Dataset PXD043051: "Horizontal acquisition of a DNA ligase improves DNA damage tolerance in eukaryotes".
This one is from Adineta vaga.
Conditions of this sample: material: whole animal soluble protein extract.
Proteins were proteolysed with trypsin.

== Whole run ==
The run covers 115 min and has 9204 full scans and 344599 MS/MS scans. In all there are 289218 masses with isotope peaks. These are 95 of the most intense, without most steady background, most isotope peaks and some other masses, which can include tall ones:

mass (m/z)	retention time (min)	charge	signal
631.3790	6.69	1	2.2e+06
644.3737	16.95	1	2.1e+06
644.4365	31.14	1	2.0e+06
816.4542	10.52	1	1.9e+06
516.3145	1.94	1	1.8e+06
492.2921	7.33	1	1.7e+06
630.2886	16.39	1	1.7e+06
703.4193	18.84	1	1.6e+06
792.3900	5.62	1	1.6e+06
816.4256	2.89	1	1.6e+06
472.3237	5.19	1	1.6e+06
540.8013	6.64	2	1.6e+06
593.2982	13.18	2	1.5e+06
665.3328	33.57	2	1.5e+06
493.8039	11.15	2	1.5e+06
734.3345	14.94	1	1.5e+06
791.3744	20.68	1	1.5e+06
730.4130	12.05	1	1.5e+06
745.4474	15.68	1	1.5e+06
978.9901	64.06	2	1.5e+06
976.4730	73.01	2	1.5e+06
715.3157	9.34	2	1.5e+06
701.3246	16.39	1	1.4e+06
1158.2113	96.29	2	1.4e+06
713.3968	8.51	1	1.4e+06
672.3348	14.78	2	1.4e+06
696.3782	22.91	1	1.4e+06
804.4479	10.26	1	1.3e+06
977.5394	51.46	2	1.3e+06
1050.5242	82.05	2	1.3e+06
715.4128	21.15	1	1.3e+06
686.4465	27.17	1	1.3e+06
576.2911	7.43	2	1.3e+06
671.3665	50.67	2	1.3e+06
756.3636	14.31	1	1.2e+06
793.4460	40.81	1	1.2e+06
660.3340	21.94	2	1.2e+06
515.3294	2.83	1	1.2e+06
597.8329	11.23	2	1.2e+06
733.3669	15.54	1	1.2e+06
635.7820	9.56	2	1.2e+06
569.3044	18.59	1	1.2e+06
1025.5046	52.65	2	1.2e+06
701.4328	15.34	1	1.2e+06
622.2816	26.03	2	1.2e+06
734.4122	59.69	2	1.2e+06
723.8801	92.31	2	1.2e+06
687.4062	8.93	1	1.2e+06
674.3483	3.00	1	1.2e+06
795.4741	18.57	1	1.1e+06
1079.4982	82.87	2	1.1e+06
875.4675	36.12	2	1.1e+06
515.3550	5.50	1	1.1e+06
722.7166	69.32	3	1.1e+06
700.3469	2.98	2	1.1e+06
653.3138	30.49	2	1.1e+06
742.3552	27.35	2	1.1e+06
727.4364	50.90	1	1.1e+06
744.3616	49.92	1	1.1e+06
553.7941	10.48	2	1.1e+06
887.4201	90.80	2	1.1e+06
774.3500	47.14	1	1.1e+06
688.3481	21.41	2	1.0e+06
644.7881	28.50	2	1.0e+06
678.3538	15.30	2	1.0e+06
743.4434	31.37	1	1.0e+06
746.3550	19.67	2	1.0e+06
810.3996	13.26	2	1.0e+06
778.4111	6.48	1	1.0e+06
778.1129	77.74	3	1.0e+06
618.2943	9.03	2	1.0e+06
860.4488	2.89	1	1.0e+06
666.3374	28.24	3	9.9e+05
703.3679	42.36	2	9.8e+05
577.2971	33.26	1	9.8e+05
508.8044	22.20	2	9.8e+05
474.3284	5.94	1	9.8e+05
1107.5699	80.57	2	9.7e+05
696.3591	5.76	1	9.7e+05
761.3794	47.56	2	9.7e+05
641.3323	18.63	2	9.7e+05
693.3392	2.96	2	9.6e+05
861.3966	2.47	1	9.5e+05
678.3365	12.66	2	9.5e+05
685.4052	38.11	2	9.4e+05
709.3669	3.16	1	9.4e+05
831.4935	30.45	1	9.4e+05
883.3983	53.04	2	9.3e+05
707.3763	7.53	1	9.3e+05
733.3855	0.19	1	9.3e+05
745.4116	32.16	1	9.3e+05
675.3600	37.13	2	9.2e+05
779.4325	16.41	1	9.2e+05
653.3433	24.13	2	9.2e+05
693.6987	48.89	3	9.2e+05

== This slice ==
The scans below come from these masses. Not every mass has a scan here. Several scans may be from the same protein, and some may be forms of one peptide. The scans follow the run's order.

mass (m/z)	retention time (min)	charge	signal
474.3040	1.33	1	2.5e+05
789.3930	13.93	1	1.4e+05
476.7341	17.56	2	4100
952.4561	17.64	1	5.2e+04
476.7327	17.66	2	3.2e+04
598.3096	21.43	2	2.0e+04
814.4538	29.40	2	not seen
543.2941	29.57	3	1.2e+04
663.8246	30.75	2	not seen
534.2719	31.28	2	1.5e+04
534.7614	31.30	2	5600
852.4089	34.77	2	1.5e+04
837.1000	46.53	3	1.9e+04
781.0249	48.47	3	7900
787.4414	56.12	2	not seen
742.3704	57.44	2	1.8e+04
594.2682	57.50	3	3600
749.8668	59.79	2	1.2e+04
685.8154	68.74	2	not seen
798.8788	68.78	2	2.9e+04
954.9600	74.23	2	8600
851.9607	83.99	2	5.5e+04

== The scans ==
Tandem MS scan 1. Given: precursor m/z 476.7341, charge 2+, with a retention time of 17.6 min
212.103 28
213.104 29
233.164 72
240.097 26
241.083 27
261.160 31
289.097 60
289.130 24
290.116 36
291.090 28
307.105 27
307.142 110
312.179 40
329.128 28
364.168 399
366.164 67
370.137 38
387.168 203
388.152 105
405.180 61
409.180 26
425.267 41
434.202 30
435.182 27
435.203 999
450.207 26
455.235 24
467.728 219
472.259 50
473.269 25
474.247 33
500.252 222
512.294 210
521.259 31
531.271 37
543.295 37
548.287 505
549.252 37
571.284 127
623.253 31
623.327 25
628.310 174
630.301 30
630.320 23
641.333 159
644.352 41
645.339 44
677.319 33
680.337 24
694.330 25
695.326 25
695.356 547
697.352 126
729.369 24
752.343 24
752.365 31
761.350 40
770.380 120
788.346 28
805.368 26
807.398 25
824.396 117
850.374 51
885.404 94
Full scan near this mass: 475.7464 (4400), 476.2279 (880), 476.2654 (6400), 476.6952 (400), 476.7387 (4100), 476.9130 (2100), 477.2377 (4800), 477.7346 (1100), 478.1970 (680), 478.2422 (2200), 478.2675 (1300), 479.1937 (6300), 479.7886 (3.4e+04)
Interpretation: QEFIAGC[+57.0215]K
Posterior probability: 99%
Protein: EF-hand domain-containing protein (EDS130_LOCUS14617, A0A814GFD7, Adineta ricciae)
Ions assigned:
435.203  y4
695.356  y6
548.287  y5
364.168  y3
500.252  b4-H2O
467.728  precursor-H2O^2
387.168  b3-H2O
628.310  b6-H2O
571.284  b5-H2O
824.396  y7
307.142  y2
388.152  b3-NH3
233.164  int. FI-CO
405.180  b3
289.097  int. AGC[+57.0215]
290.116  y2-NH3
261.160  int. FI
788.346  b7-H2O
241.083  b2-NH3
240.097  b2-H2O

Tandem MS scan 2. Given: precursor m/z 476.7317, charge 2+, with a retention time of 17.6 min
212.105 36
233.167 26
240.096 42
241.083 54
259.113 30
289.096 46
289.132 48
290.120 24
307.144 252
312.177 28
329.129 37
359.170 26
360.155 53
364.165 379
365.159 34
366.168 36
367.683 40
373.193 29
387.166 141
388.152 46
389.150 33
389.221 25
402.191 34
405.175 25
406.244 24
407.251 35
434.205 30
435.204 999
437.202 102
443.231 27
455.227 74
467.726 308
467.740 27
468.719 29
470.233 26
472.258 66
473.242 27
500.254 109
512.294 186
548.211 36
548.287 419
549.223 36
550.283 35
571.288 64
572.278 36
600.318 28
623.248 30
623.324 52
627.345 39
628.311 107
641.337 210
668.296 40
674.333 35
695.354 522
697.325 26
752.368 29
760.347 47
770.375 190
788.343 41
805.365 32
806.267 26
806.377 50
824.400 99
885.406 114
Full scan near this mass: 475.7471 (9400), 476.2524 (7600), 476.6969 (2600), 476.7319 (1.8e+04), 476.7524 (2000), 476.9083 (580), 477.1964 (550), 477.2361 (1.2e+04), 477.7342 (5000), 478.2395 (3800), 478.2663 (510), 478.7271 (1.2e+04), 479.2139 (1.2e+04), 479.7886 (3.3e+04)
The same precursor as scan 1 and at about the same time. Recurring here: that scan's b3, y2, y3, y4, y5, y6 and y7.
Interpretation: QEFIAGC[+57.0215]K
Posterior probability: 99%
Protein: EF-hand domain-containing protein (EDS130_LOCUS14617, A0A814GFD7, Adineta ricciae)
Ions assigned:
435.204  y4
695.354  y6
548.287  y5
364.165  y3
467.726  precursor-H2O^2
307.144  y2
387.166  b3-H2O
500.254  b4-H2O
628.311  b6-H2O
824.400  y7
571.288  b5-H2O
241.083  b2-NH3
289.132  y2-H2O
388.152  b3-NH3
289.096  int. AGC[+57.0215]
240.096  b2-H2O
788.343  b7-H2O
572.278  b5-NH3
405.175  b3
389.221  int. FIAG
290.120  y2-NH3

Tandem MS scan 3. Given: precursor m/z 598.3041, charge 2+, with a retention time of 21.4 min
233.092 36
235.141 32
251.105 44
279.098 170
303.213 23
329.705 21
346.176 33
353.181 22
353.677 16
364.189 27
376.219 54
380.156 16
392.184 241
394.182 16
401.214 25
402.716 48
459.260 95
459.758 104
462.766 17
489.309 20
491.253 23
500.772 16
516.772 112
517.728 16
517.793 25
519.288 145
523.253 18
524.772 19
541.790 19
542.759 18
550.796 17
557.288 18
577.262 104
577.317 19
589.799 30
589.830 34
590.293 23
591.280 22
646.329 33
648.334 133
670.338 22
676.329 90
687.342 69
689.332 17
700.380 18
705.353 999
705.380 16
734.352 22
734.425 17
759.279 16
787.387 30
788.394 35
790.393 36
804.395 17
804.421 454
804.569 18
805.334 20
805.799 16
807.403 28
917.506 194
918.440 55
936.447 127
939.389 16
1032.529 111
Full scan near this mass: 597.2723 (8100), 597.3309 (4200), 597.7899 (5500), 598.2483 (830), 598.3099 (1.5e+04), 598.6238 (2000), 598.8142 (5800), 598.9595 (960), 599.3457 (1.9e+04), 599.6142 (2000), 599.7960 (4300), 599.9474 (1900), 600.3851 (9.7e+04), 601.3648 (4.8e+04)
Interpretation: YDLVGETDRK
Posterior probability: 99%
Protein: EF-hand domain-containing protein (EDS130_LOCUS14617, A0A814GFD7, Adineta ricciae)
Ions assigned:
705.353  y6
804.421  y7
392.184  b3
917.506  y8
279.098  b2
519.288  y4
648.334  y5
516.772  y9^2
1032.529  y9
459.758  y8^2 iso1
459.260  y8^2
687.342  y6-H2O
402.716  y7^2
251.105  a2
787.387  y7-NH3
589.799  precursor-NH3^2
364.189  a3
401.214  y3-NH3
303.213  y2
491.253  b4
353.181  y6^2

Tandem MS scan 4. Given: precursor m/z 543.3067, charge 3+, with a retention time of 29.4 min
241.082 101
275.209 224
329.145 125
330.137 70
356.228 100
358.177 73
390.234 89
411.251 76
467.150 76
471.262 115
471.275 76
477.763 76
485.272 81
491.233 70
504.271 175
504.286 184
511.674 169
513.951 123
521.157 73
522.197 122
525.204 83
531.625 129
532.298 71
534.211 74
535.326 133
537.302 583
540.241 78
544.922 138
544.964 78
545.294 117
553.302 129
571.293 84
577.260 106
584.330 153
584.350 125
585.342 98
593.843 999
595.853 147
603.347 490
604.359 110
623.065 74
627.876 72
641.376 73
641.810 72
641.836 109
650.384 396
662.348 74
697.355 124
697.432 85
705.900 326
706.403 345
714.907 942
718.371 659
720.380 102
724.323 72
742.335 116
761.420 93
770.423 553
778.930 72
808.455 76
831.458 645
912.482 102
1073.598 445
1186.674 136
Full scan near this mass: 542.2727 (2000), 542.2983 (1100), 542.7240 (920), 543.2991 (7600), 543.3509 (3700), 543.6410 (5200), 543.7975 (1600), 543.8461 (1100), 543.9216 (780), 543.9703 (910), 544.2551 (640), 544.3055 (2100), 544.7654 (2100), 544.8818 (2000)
Interpretation: AQEIIGK[+57.0215]LDVGGDKK
Posterior probability: 75%
Protein: EF-hand domain-containing protein (EDS130_LOCUS14617, A0A814GFD7, Adineta ricciae), if the peptide is right
Ions assigned:
593.843  y11^2
714.907  y13^2
718.371  y7
831.458  y8
537.302  y10^2
770.423  y14-NH3^2
603.347  y6
1073.598  y10
650.384  y12^2
706.403  y13-NH3^2
705.900  y13-H2O^2
275.209  y2
504.286  b9-H2O^2
504.271  y5
1186.674  y11
329.145  b3
356.228  int. IGK[+57.0215]
585.342  y6-H2O
390.234  y3
641.376  y12-H2O^2
778.930  y14^2

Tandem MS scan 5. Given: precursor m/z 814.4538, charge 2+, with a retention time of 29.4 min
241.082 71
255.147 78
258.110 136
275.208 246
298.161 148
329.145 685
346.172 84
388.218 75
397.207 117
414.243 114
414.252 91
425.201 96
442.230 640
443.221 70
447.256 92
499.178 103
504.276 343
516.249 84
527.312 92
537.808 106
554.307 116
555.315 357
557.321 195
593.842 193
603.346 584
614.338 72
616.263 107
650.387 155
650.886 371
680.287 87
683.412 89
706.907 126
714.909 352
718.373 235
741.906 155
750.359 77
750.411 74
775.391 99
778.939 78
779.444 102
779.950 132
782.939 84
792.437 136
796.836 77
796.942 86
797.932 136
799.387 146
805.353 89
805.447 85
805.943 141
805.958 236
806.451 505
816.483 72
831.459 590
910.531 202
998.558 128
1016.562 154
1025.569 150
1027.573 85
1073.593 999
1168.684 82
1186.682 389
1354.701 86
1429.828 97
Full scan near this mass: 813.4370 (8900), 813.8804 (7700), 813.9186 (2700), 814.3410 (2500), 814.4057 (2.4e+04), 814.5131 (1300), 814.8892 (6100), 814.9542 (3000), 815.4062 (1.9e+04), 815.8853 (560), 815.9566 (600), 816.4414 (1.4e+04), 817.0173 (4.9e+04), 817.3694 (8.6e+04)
Interpretation: AQEIIGK[+57.0215]LDVGGDKK
Posterior probability: 75%
Protein: EF-hand domain-containing protein (EDS130_LOCUS14617, A0A814GFD7, Adineta ricciae), if the peptide is right
Ions assigned:
1073.593  y10
329.145  b3
442.230  b4
831.459  y8
603.346  y6
1186.682  y11
555.315  b5
714.909  y13^2
504.276  y5
275.208  y2
718.373  y7
910.531  b8
593.842  y11^2
650.387  y12^2
1016.562  y9
1025.569  b9
805.943  precursor-NH3^2
258.110  int. QE
998.558  y9-H2O
554.307  b10-NH3^2
779.444  b7-H2O
425.201  b4-NH3
447.256  y4
805.447  precursor-H2O^2
1168.684  y11-H2O
778.939  y14^2

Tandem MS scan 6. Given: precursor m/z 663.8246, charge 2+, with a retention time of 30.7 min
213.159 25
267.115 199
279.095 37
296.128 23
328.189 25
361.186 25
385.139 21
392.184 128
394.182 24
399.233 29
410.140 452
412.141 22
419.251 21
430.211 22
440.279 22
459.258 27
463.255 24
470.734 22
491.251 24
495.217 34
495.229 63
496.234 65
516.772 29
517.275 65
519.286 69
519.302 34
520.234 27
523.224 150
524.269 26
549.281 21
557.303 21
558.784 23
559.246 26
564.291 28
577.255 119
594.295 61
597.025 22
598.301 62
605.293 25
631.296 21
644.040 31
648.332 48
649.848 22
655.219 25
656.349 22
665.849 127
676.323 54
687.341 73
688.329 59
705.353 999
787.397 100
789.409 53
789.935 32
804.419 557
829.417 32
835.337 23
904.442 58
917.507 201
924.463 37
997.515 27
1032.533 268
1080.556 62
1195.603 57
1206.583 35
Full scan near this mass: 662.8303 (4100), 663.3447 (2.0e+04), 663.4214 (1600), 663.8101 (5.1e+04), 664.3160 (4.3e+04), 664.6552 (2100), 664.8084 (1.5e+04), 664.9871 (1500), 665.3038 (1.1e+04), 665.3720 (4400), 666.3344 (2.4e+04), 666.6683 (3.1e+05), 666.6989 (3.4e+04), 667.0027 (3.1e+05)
Compared with scan 3, the neutral mass is about 131.04 Da heavier. Recurring here: that scan's y4, y5, y6, y7, y8, y8^2, y9 and y9^2. Moved by the same mass: scan 3's b2 to 410.140 (b3 here), b3 to 523.224 (b4 here).
Interpretation: MYDLVGETDRK
Posterior probability: 99%
Protein: EF-hand domain-containing protein (EDS130_LOCUS14617, A0A814GFD7, Adineta ricciae)
Ions assigned:
705.353  y6
804.419  y7
410.140  b3
1032.533  y9
917.507  y8
267.115  a2
523.224  b4
392.184  int. YDL
787.397  y7-NH3
687.341  y6-H2O
519.286  y4
495.229  a4
598.301  y10^2
688.329  y6-NH3
1195.603  y10
648.332  y5
516.772  y9^2
459.258  y8^2
328.189  int. DLV
213.159  int. LV
491.251  int. YDLV
631.296  y5-NH3

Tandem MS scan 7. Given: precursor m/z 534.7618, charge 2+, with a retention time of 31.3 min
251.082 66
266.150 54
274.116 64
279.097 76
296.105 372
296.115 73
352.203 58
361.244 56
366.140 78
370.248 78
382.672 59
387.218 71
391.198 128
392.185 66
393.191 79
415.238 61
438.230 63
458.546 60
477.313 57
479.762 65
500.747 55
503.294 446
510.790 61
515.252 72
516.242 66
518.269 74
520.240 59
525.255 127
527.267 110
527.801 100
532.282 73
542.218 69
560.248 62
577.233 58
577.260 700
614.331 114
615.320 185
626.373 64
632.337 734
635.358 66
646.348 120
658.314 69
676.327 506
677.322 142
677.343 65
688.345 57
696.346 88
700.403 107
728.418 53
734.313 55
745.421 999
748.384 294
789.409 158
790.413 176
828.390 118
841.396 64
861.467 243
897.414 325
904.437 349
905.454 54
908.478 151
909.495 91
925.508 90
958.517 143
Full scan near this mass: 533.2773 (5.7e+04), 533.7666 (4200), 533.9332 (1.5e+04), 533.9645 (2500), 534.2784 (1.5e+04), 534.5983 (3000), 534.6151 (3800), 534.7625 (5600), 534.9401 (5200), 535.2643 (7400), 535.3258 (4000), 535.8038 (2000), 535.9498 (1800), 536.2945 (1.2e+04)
Interpretation: YDLVGETDR selected as M+1
Posterior probability: 90%
Protein: EF-hand domain-containing protein (EDS130_LOCUS14617, A0A814GFD7, Adineta ricciae)
Ions assigned:
577.260  y5
676.327  y6
904.437  y8
790.413  y7 iso1
789.409  y7
677.322  b6
391.198  y3
525.255  precursor-H2O^2
279.097  b2
658.314  y6-H2O
392.185  b3
520.240  y4

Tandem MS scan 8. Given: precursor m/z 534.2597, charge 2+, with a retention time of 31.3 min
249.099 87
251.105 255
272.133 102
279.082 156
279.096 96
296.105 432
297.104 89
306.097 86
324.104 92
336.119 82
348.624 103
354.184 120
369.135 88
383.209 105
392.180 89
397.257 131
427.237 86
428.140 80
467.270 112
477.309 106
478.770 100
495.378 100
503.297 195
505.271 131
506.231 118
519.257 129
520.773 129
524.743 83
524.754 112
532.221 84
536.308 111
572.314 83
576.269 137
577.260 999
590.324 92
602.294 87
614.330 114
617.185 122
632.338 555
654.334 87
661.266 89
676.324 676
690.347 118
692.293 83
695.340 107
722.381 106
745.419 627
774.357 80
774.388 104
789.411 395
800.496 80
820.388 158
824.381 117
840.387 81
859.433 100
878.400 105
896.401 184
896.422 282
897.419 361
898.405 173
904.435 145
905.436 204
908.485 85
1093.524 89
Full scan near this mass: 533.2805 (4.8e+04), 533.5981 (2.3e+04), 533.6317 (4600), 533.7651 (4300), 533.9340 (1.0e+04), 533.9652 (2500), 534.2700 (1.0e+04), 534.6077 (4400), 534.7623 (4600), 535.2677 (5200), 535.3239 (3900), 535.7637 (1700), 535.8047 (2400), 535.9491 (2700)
Relative to scan 3, this peptide measures about 128.09 Da lighter. Recurring here: that scan's b2 and b3. Moved by the same mass: scan 3's y6 to 577.260 (y5 here), y7 to 676.324 (y6 here), y8 to 789.411 (y7 here), y9 to 904.435 (y8 here).
Interpretation: YDLVGETDR
Posterior probability: 55%
Protein: EF-hand domain-containing protein (EDS130_LOCUS14617, A0A814GFD7, Adineta ricciae), if the peptide is right
Ions assigned:
577.260  y5
676.324  y6
789.411  y7
251.105  a2
904.435  y8
272.133  y2-H2O
279.096  b2
392.180  b3

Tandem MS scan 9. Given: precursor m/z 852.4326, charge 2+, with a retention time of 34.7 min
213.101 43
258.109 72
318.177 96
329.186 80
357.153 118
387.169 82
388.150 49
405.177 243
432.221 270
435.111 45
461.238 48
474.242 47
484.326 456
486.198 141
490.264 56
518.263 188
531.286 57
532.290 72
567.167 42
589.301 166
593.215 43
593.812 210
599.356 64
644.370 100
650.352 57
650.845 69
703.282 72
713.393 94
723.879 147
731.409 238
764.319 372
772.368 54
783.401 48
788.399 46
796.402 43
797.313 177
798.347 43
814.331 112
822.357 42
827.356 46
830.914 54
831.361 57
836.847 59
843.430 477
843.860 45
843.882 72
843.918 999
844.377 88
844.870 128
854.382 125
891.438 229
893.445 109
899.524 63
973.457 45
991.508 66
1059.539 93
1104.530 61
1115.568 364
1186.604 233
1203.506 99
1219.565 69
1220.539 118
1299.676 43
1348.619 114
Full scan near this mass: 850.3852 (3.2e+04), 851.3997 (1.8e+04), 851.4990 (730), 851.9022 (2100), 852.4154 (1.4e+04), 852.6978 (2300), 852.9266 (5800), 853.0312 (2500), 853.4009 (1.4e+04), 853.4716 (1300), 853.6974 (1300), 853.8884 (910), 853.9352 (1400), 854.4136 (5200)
Relative to scan 1, this peptide measures about 751.40 Da heavier. Recurring here: scan 1's b3. Moved by the same mass: scan 1's y3 to 1115.568 (y9 here), y4 to 1186.604 (y10 here), y5 to 1299.676 (y11 here).
Interpretation: QEFIAGC[+57.0215]K[+57.0215]NDPVIR
Posterior probability: 75%
Protein: EF-hand domain-containing protein (EDS130_LOCUS14617, A0A814GFD7, Adineta ricciae), if the peptide is right
Ions assigned:
843.918  precursor-NH3^2
843.430  precursor-H2O^2
484.326  y4
1115.568  y9
405.177  b3
1186.604  y10
593.812  y10^2
518.263  b4
589.301  b5
723.879  y12^2
1220.539  b10
1203.506  b10-NH3
713.393  y6
387.169  b3-H2O
258.109  b2
599.356  y5
650.352  y11^2
490.264  a4
388.150  b3-NH3
461.238  int. EFIA
788.399  y13^2
973.457  b8-H2O
1299.676  y11

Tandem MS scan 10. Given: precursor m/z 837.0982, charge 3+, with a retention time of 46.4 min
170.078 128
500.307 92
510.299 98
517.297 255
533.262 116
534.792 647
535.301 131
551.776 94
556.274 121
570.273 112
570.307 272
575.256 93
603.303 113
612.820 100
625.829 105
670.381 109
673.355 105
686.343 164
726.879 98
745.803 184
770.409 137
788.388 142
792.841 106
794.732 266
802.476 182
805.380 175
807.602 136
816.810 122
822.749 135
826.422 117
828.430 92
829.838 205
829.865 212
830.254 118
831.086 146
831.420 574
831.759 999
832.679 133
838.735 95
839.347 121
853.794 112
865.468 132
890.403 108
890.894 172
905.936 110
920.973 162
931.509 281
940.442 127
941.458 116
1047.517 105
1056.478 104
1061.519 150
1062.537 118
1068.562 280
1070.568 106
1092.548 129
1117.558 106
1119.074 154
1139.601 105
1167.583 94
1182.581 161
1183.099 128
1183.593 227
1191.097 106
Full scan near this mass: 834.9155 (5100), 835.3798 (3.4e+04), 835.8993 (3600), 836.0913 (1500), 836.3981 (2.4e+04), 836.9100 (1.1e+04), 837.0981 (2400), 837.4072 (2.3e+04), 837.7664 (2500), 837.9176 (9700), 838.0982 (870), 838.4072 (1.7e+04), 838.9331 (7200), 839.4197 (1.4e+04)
Interpretation: KPTQQSWNSALEAHETALQLEK
Posterior probability: 90%
Protein: Ferritin (BJG266_LOCUS28635, A0A815VBV3, Adineta steineri)
Ions assigned:
831.759  precursor-NH3^3 iso1
534.792  y9^2
831.420  precursor-NH3^3
931.509  y8
1068.562  y9
570.307  y10^2
517.297  y4
802.476  y7
1182.581  y21-NH3^2
831.086  precursor-H2O^3
770.409  y14^2
940.442  b17^2
1117.558  b20^2
1191.097  y21^2
625.829  y11-H2O^2
1139.601  y10
726.879  y13^2

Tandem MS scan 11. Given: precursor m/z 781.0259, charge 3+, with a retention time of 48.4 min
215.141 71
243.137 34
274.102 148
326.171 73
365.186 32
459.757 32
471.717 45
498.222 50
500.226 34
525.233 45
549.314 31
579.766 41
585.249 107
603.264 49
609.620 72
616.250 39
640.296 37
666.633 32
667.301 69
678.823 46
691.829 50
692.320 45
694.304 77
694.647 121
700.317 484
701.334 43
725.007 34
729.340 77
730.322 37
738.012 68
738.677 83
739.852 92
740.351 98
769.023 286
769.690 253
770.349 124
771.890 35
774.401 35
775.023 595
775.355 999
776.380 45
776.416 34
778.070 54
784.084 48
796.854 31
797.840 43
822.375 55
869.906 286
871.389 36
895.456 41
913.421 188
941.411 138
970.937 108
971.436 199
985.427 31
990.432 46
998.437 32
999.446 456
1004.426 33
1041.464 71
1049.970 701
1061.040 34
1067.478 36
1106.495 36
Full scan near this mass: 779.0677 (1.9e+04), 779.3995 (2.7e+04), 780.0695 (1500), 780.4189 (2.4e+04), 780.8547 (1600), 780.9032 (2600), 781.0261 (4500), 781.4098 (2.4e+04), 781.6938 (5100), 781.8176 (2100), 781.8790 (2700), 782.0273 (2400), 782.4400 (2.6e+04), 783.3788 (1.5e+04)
Interpretation: not identified

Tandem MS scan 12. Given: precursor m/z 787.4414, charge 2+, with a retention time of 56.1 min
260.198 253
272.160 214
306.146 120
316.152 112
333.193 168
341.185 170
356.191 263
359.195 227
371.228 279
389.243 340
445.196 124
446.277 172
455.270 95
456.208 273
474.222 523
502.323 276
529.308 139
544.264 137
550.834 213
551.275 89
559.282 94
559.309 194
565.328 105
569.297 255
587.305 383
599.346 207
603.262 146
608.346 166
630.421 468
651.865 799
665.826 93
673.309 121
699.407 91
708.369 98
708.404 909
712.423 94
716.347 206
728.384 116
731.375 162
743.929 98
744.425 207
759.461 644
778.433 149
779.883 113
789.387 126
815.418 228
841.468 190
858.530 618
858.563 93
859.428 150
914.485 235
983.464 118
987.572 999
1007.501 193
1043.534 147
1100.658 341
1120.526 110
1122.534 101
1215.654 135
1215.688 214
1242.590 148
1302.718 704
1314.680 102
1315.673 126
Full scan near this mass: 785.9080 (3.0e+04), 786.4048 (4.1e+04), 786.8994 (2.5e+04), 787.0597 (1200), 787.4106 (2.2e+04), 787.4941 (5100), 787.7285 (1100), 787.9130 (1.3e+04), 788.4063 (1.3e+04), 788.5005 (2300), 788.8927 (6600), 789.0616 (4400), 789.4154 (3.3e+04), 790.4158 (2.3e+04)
Interpretation: SAISDIEVEKLELK
Posterior probability: 75%
Ions assigned:
987.572  y8
708.404  y12^2
651.865  y11^2
1302.718  y11
759.461  y6
858.530  y7
474.222  b5
630.421  y5
587.305  b6
1100.658  y9
389.243  y3
371.228  y3-H2O
502.323  y4
456.208  b5-H2O
569.297  b6-H2O
260.198  y2
815.418  b8
359.195  b4
272.160  b3
1215.688  y10
550.834  y9^2
599.346  y10-H2O^2
716.347  b7
559.309  a6
341.185  b4-H2O
608.346  y10^2
778.433  precursor-H2O^2
1315.673  b12 iso1
445.196  int. SDIE
316.152  int. ISD
1314.680  b12
743.929  y13^2
699.407  y12-H2O^2

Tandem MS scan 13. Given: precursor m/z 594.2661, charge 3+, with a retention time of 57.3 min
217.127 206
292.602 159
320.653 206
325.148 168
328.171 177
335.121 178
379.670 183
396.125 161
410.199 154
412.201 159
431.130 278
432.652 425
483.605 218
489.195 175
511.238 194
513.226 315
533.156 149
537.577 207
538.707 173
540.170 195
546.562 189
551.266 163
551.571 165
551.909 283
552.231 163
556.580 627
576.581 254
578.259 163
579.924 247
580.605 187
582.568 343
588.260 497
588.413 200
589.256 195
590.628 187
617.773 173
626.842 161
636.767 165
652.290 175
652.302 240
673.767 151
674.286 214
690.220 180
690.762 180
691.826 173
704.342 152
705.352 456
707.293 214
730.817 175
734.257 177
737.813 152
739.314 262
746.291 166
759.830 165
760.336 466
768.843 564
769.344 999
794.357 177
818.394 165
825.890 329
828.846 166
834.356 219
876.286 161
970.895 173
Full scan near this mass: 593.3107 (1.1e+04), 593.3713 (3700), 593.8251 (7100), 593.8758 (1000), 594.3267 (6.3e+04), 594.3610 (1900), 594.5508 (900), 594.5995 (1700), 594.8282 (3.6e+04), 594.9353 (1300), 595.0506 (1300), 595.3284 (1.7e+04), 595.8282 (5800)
Interpretation: MITAMYDLVGETDRK plus a calcium ion in place of two protons (+37.947 Da), site not determined
Posterior probability: 35%
Protein: EF-hand domain-containing protein (EDS130_LOCUS14617, A0A814GFD7, Adineta ricciae), if the peptide is right
Ions assigned:
769.344  y13^2 iso1
768.843  y13^2
588.260  precursor-H2O^3
760.336  y13-NH3^2
705.352  y6
674.286  y11-NH3^2
328.171  b3-H2O
759.830  y13-H2O^2

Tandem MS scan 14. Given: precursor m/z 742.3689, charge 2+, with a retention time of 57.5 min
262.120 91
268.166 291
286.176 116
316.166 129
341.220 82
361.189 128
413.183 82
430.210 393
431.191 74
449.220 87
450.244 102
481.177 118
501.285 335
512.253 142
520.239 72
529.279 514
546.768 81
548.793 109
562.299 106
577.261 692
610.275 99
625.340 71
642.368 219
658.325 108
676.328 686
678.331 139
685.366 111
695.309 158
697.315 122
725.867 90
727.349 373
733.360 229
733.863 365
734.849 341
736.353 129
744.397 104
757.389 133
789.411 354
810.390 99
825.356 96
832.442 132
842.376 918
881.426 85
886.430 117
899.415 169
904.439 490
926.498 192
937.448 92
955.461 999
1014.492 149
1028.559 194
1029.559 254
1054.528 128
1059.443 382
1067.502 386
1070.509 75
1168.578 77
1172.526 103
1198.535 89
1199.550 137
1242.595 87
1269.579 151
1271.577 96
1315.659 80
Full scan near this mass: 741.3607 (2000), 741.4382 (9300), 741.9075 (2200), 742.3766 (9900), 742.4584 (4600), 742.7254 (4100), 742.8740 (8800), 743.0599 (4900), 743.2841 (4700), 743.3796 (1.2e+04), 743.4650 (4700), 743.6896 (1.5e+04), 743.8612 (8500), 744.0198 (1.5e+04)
Interpretation: LTAMYDLVGETDR
Posterior probability: 45%
Could also be: ITAMYDLVGETDR (45%)
Leucine and isoleucine cannot be told apart here.
Protein: EF-hand domain-containing protein (EDS130_LOCUS14617, A0A814GFD7, Adineta ricciae)
Ions assigned (top candidate):
577.261  y5
676.328  y6
904.439  y8
1067.502  y9
733.863  precursor-H2O^2 iso1
789.411  y7
268.166  b3-H2O
733.360  precursor-H2O^2
695.309  b6
1269.579  y11
481.177  int. AMYD
886.430  y8-H2O
286.176  b3
1198.535  y10
520.239  y4

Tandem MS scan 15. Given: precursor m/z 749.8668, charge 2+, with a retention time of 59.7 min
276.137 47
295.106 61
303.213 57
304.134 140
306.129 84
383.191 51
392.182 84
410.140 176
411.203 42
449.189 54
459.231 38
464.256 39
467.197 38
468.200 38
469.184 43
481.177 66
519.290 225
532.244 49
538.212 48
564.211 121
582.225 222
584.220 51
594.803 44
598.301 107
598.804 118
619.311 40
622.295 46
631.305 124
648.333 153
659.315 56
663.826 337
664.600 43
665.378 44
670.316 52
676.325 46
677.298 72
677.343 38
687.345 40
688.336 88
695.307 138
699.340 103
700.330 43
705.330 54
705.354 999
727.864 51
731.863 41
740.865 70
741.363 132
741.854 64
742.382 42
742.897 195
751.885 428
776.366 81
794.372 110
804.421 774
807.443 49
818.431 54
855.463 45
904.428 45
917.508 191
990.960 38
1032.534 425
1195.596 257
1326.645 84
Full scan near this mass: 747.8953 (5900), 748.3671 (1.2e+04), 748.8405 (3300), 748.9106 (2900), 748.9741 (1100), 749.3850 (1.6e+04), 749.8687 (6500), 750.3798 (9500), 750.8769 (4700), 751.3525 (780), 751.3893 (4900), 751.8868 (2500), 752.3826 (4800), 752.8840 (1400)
Relative to scan 6, the neutral mass is about 172.08 Da heavier. Shared peaks include scan 6's y4, y5, y6, y7, y8, y9, y10 and y10^2. Shifted by that mass: scan 6's b3 to 582.225 (b5 here), b4 to 695.307 (b6 here).
Interpretation: TAMYDLVGETDRK
Posterior probability: 99%
Protein: EF-hand domain-containing protein (EDS130_LOCUS14617, A0A814GFD7, Adineta ricciae)
Ions assigned:
705.354  y6
804.421  y7
1032.534  y9
663.826  y11^2
1195.596  y10
519.290  y4
582.225  b5
917.508  y8
410.140  int. MYD
648.333  y5
304.134  b3
695.307  b6
631.305  y5-NH3
564.211  b5-H2O
598.804  y10^2 iso1
794.372  b7
598.301  y10^2
699.340  y12^2
1326.645  y11
392.182  int. YDL
776.366  b7-H2O
677.298  b6-H2O
740.865  precursor-H2O^2
481.177  int. AMYD
303.213  y2
449.189  b4-H2O
276.137  a3
687.345  y6-H2O
467.197  b4

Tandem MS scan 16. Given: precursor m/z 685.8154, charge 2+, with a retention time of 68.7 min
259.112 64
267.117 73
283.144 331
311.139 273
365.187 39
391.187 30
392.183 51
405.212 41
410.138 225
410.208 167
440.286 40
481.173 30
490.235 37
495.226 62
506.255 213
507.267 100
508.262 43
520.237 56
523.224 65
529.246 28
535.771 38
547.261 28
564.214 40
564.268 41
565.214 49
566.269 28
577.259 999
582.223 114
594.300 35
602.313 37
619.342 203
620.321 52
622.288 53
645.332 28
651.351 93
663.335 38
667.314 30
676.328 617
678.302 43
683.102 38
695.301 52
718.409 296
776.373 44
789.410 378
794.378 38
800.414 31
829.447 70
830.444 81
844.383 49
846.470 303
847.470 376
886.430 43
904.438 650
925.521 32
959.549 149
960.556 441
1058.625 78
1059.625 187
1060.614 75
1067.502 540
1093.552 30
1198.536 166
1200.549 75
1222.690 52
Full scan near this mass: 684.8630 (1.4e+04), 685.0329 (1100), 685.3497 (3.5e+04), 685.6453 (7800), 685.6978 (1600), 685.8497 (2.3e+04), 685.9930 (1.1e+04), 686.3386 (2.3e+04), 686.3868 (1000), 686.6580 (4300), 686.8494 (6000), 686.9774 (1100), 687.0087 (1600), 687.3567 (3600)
Against scan 15, the neutral mass is about 128.10 Da lighter. Shared peaks include scan 15's b5, b6 and b7. Shifted by that mass: that scan's y5 to 520.237 (y4 here), y6 to 577.259 (y5 here), y7 to 676.328 (y6 here), y8 to 789.410 (y7 here), y9 to 904.438 (y8 here).
Interpretation: TAMYDLVGETDR
Posterior probability: 99%
Protein: EF-hand domain-containing protein (EDS130_LOCUS14617, A0A814GFD7, Adineta ricciae)
Ions assigned:
577.259  y5
904.438  y8
676.328  y6
1067.502  y9
789.410  y7
410.138  int. MYD
1198.536  y10
582.223  b5
523.224  int. MYDL
520.237  y4
695.301  b6
392.183  int. YDL
776.373  b7-H2O
886.430  y8-H2O
564.214  b5-H2O
794.378  b7
481.173  int. AMYD
667.314  a6

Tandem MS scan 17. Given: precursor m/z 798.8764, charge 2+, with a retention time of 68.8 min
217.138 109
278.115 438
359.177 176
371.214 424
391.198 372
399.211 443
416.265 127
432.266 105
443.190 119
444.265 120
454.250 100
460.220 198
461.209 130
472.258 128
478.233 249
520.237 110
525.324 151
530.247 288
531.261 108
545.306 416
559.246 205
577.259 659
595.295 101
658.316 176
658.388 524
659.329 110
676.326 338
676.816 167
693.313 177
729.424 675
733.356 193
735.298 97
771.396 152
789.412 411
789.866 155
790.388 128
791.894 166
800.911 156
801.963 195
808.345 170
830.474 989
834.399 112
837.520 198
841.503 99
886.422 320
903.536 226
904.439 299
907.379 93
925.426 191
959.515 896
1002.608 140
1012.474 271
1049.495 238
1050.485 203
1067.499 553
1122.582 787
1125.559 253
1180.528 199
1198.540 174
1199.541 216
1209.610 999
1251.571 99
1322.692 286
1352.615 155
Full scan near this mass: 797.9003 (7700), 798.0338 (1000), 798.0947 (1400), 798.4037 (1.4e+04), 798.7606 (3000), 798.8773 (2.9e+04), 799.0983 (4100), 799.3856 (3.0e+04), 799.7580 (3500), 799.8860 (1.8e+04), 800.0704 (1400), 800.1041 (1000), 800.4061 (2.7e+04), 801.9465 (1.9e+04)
Against scan 16, the neutral mass is about 226.12 Da heavier. The peaks in common include scan 16's y4, y5, y6, y7, y8, y9 and y10. Moved by the same mass: that scan's b5 to 808.345 (b7 here).
Interpretation: MIT[-18.0106]AMYDLVGETDR
Posterior probability: 55%
Protein: EF-hand domain-containing protein (EDS130_LOCUS14617, A0A814GFD7, Adineta ricciae), if the peptide is right
Ions assigned:
577.259  y5
1067.499  y9
399.211  b4
371.214  a4
789.412  y7
391.198  y3
676.326  y6
886.422  y8-H2O
904.439  y8
530.247  b5
1049.495  y9-H2O
1199.541  y10 iso1
559.246  y5-H2O
1050.485  y9-NH3
1180.528  y10-H2O
733.356  y13^2
693.313  b6
658.316  y6-H2O
1198.540  y10
808.345  b7
676.816  y12^2
1352.615  y12
789.866  precursor-H2O^2
771.396  y7-H2O
520.237  y4
217.138  a2
1251.571  y11-H2O

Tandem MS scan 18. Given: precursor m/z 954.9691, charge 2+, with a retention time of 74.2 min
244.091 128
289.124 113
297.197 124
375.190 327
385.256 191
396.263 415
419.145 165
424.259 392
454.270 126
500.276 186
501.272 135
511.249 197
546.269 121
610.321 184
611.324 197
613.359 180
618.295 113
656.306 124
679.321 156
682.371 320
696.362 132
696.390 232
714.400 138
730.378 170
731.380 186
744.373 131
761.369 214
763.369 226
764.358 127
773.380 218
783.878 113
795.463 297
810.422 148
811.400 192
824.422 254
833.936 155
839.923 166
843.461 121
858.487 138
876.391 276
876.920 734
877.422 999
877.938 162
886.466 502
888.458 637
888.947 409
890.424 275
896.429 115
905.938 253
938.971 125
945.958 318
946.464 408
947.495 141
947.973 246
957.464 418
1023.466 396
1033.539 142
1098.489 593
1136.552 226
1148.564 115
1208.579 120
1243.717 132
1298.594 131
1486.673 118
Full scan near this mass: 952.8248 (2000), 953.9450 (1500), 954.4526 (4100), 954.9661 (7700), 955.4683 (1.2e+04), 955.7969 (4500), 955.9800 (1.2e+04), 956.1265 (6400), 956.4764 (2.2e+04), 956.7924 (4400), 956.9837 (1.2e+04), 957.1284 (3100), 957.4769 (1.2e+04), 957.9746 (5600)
Interpretation: VGPGLGEYIFDKEELQD
Posterior probability: 99%
Protein: Ferritin (BJG266_LOCUS28635, A0A815VBV3, Adineta steineri)
Ions assigned:
877.422  y15^2 iso1
876.920  y15^2
888.458  b16^2
886.466  b9
396.263  a5
946.464  precursor-NH3^2
1023.466  y8
424.259  b5
375.190  y3
945.958  precursor-H2O^2
876.391  y7
824.422  b15^2
1136.552  y9
773.380  b8
761.369  y6
500.276  int. KEEL
610.321  b7
1033.539  b10
244.091  y2-H2O
896.429  y16-H2O^2
1148.564  b11

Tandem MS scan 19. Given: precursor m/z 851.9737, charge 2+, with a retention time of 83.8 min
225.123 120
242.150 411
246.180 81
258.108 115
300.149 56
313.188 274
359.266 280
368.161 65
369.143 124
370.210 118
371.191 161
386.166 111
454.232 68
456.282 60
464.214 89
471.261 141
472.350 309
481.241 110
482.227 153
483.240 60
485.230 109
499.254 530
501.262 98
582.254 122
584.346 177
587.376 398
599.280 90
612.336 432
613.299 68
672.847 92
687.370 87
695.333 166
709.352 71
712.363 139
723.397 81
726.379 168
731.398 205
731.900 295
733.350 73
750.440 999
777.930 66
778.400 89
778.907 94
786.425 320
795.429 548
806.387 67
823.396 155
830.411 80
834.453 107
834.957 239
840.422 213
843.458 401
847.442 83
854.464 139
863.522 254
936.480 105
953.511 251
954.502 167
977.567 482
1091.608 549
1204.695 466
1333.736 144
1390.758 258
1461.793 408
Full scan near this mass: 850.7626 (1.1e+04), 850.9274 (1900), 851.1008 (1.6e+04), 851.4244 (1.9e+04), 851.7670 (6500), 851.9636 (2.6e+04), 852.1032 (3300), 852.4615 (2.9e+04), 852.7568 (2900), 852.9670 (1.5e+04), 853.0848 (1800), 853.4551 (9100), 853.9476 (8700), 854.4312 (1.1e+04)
Interpretation: unassigned

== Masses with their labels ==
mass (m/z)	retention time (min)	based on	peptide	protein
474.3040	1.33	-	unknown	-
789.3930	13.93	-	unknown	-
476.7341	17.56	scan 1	QEFIAGC[+57.0215]K	EF-hand domain-containing protein (A0A814GFD7)
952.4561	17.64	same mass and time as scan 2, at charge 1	QEFIAGC[+57.0215]K	EF-hand domain-containing protein (A0A814GFD7)
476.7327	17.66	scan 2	QEFIAGC[+57.0215]K	EF-hand domain-containing protein (A0A814GFD7)
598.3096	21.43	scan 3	YDLVGETDRK	EF-hand domain-containing protein (A0A814GFD7)
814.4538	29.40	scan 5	AQEIIGK[+57.0215]LDVGGDKK (uncertain)	EF-hand domain-containing protein (A0A814GFD7), if the peptide is right
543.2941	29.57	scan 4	AQEIIGK[+57.0215]LDVGGDKK (uncertain)	EF-hand domain-containing protein (A0A814GFD7), if the peptide is right
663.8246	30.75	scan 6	MYDLVGETDRK	EF-hand domain-containing protein (A0A814GFD7)
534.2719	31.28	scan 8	YDLVGETDR (uncertain)	EF-hand domain-containing protein (A0A814GFD7), if the peptide is right
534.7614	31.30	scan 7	YDLVGETDR selected as M+1	EF-hand domain-containing protein (A0A814GFD7)
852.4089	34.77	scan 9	QEFIAGC[+57.0215]K[+57.0215]NDPVIR (uncertain)	EF-hand domain-containing protein (A0A814GFD7), if the peptide is right
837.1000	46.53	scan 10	KPTQQSWNSALEAHETALQLEK	Ferritin (A0A815VBV3)
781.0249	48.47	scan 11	unknown	-
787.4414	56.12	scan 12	SAISDIEVEKLELK (uncertain)	-
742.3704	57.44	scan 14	LTAMYDLVGETDR (I or L uncertain)	EF-hand domain-containing protein (A0A814GFD7)
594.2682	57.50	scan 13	MITAMYDLVGETDRK + a calcium ion in place of two protons (+37.947 Da) (site open) (only a guess)	EF-hand domain-containing protein (A0A814GFD7), if the peptide is right
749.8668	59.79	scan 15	TAMYDLVGETDRK	EF-hand domain-containing protein (A0A814GFD7)
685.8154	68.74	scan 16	TAMYDLVGETDR	EF-hand domain-containing protein (A0A814GFD7)
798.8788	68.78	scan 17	MIT[-18.0106]AMYDLVGETDR (uncertain)	EF-hand domain-containing protein (A0A814GFD7), if the peptide is right
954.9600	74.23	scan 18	VGPGLGEYIFDKEELQD	Ferritin (A0A815VBV3)
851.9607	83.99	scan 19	unknown	-

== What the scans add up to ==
- Scans 1, 2, 3, 6, 7, 14, 15 and 16: 7 peptides of EF-hand domain-containing protein (EDS130_LOCUS14617, A0A814GFD7, Adineta ricciae). These scans cover residues 131-144 and 171-178 of its 191 residues. Scans 4, 5, 8, 9, 13 and 17 may belong here too.
- Scans 10 and 18: 2 peptides of Ferritin (BJG266_LOCUS28635, A0A815VBV3, Adineta steineri). These scans cover residues 110-131 and 181-197 of its 197 residues.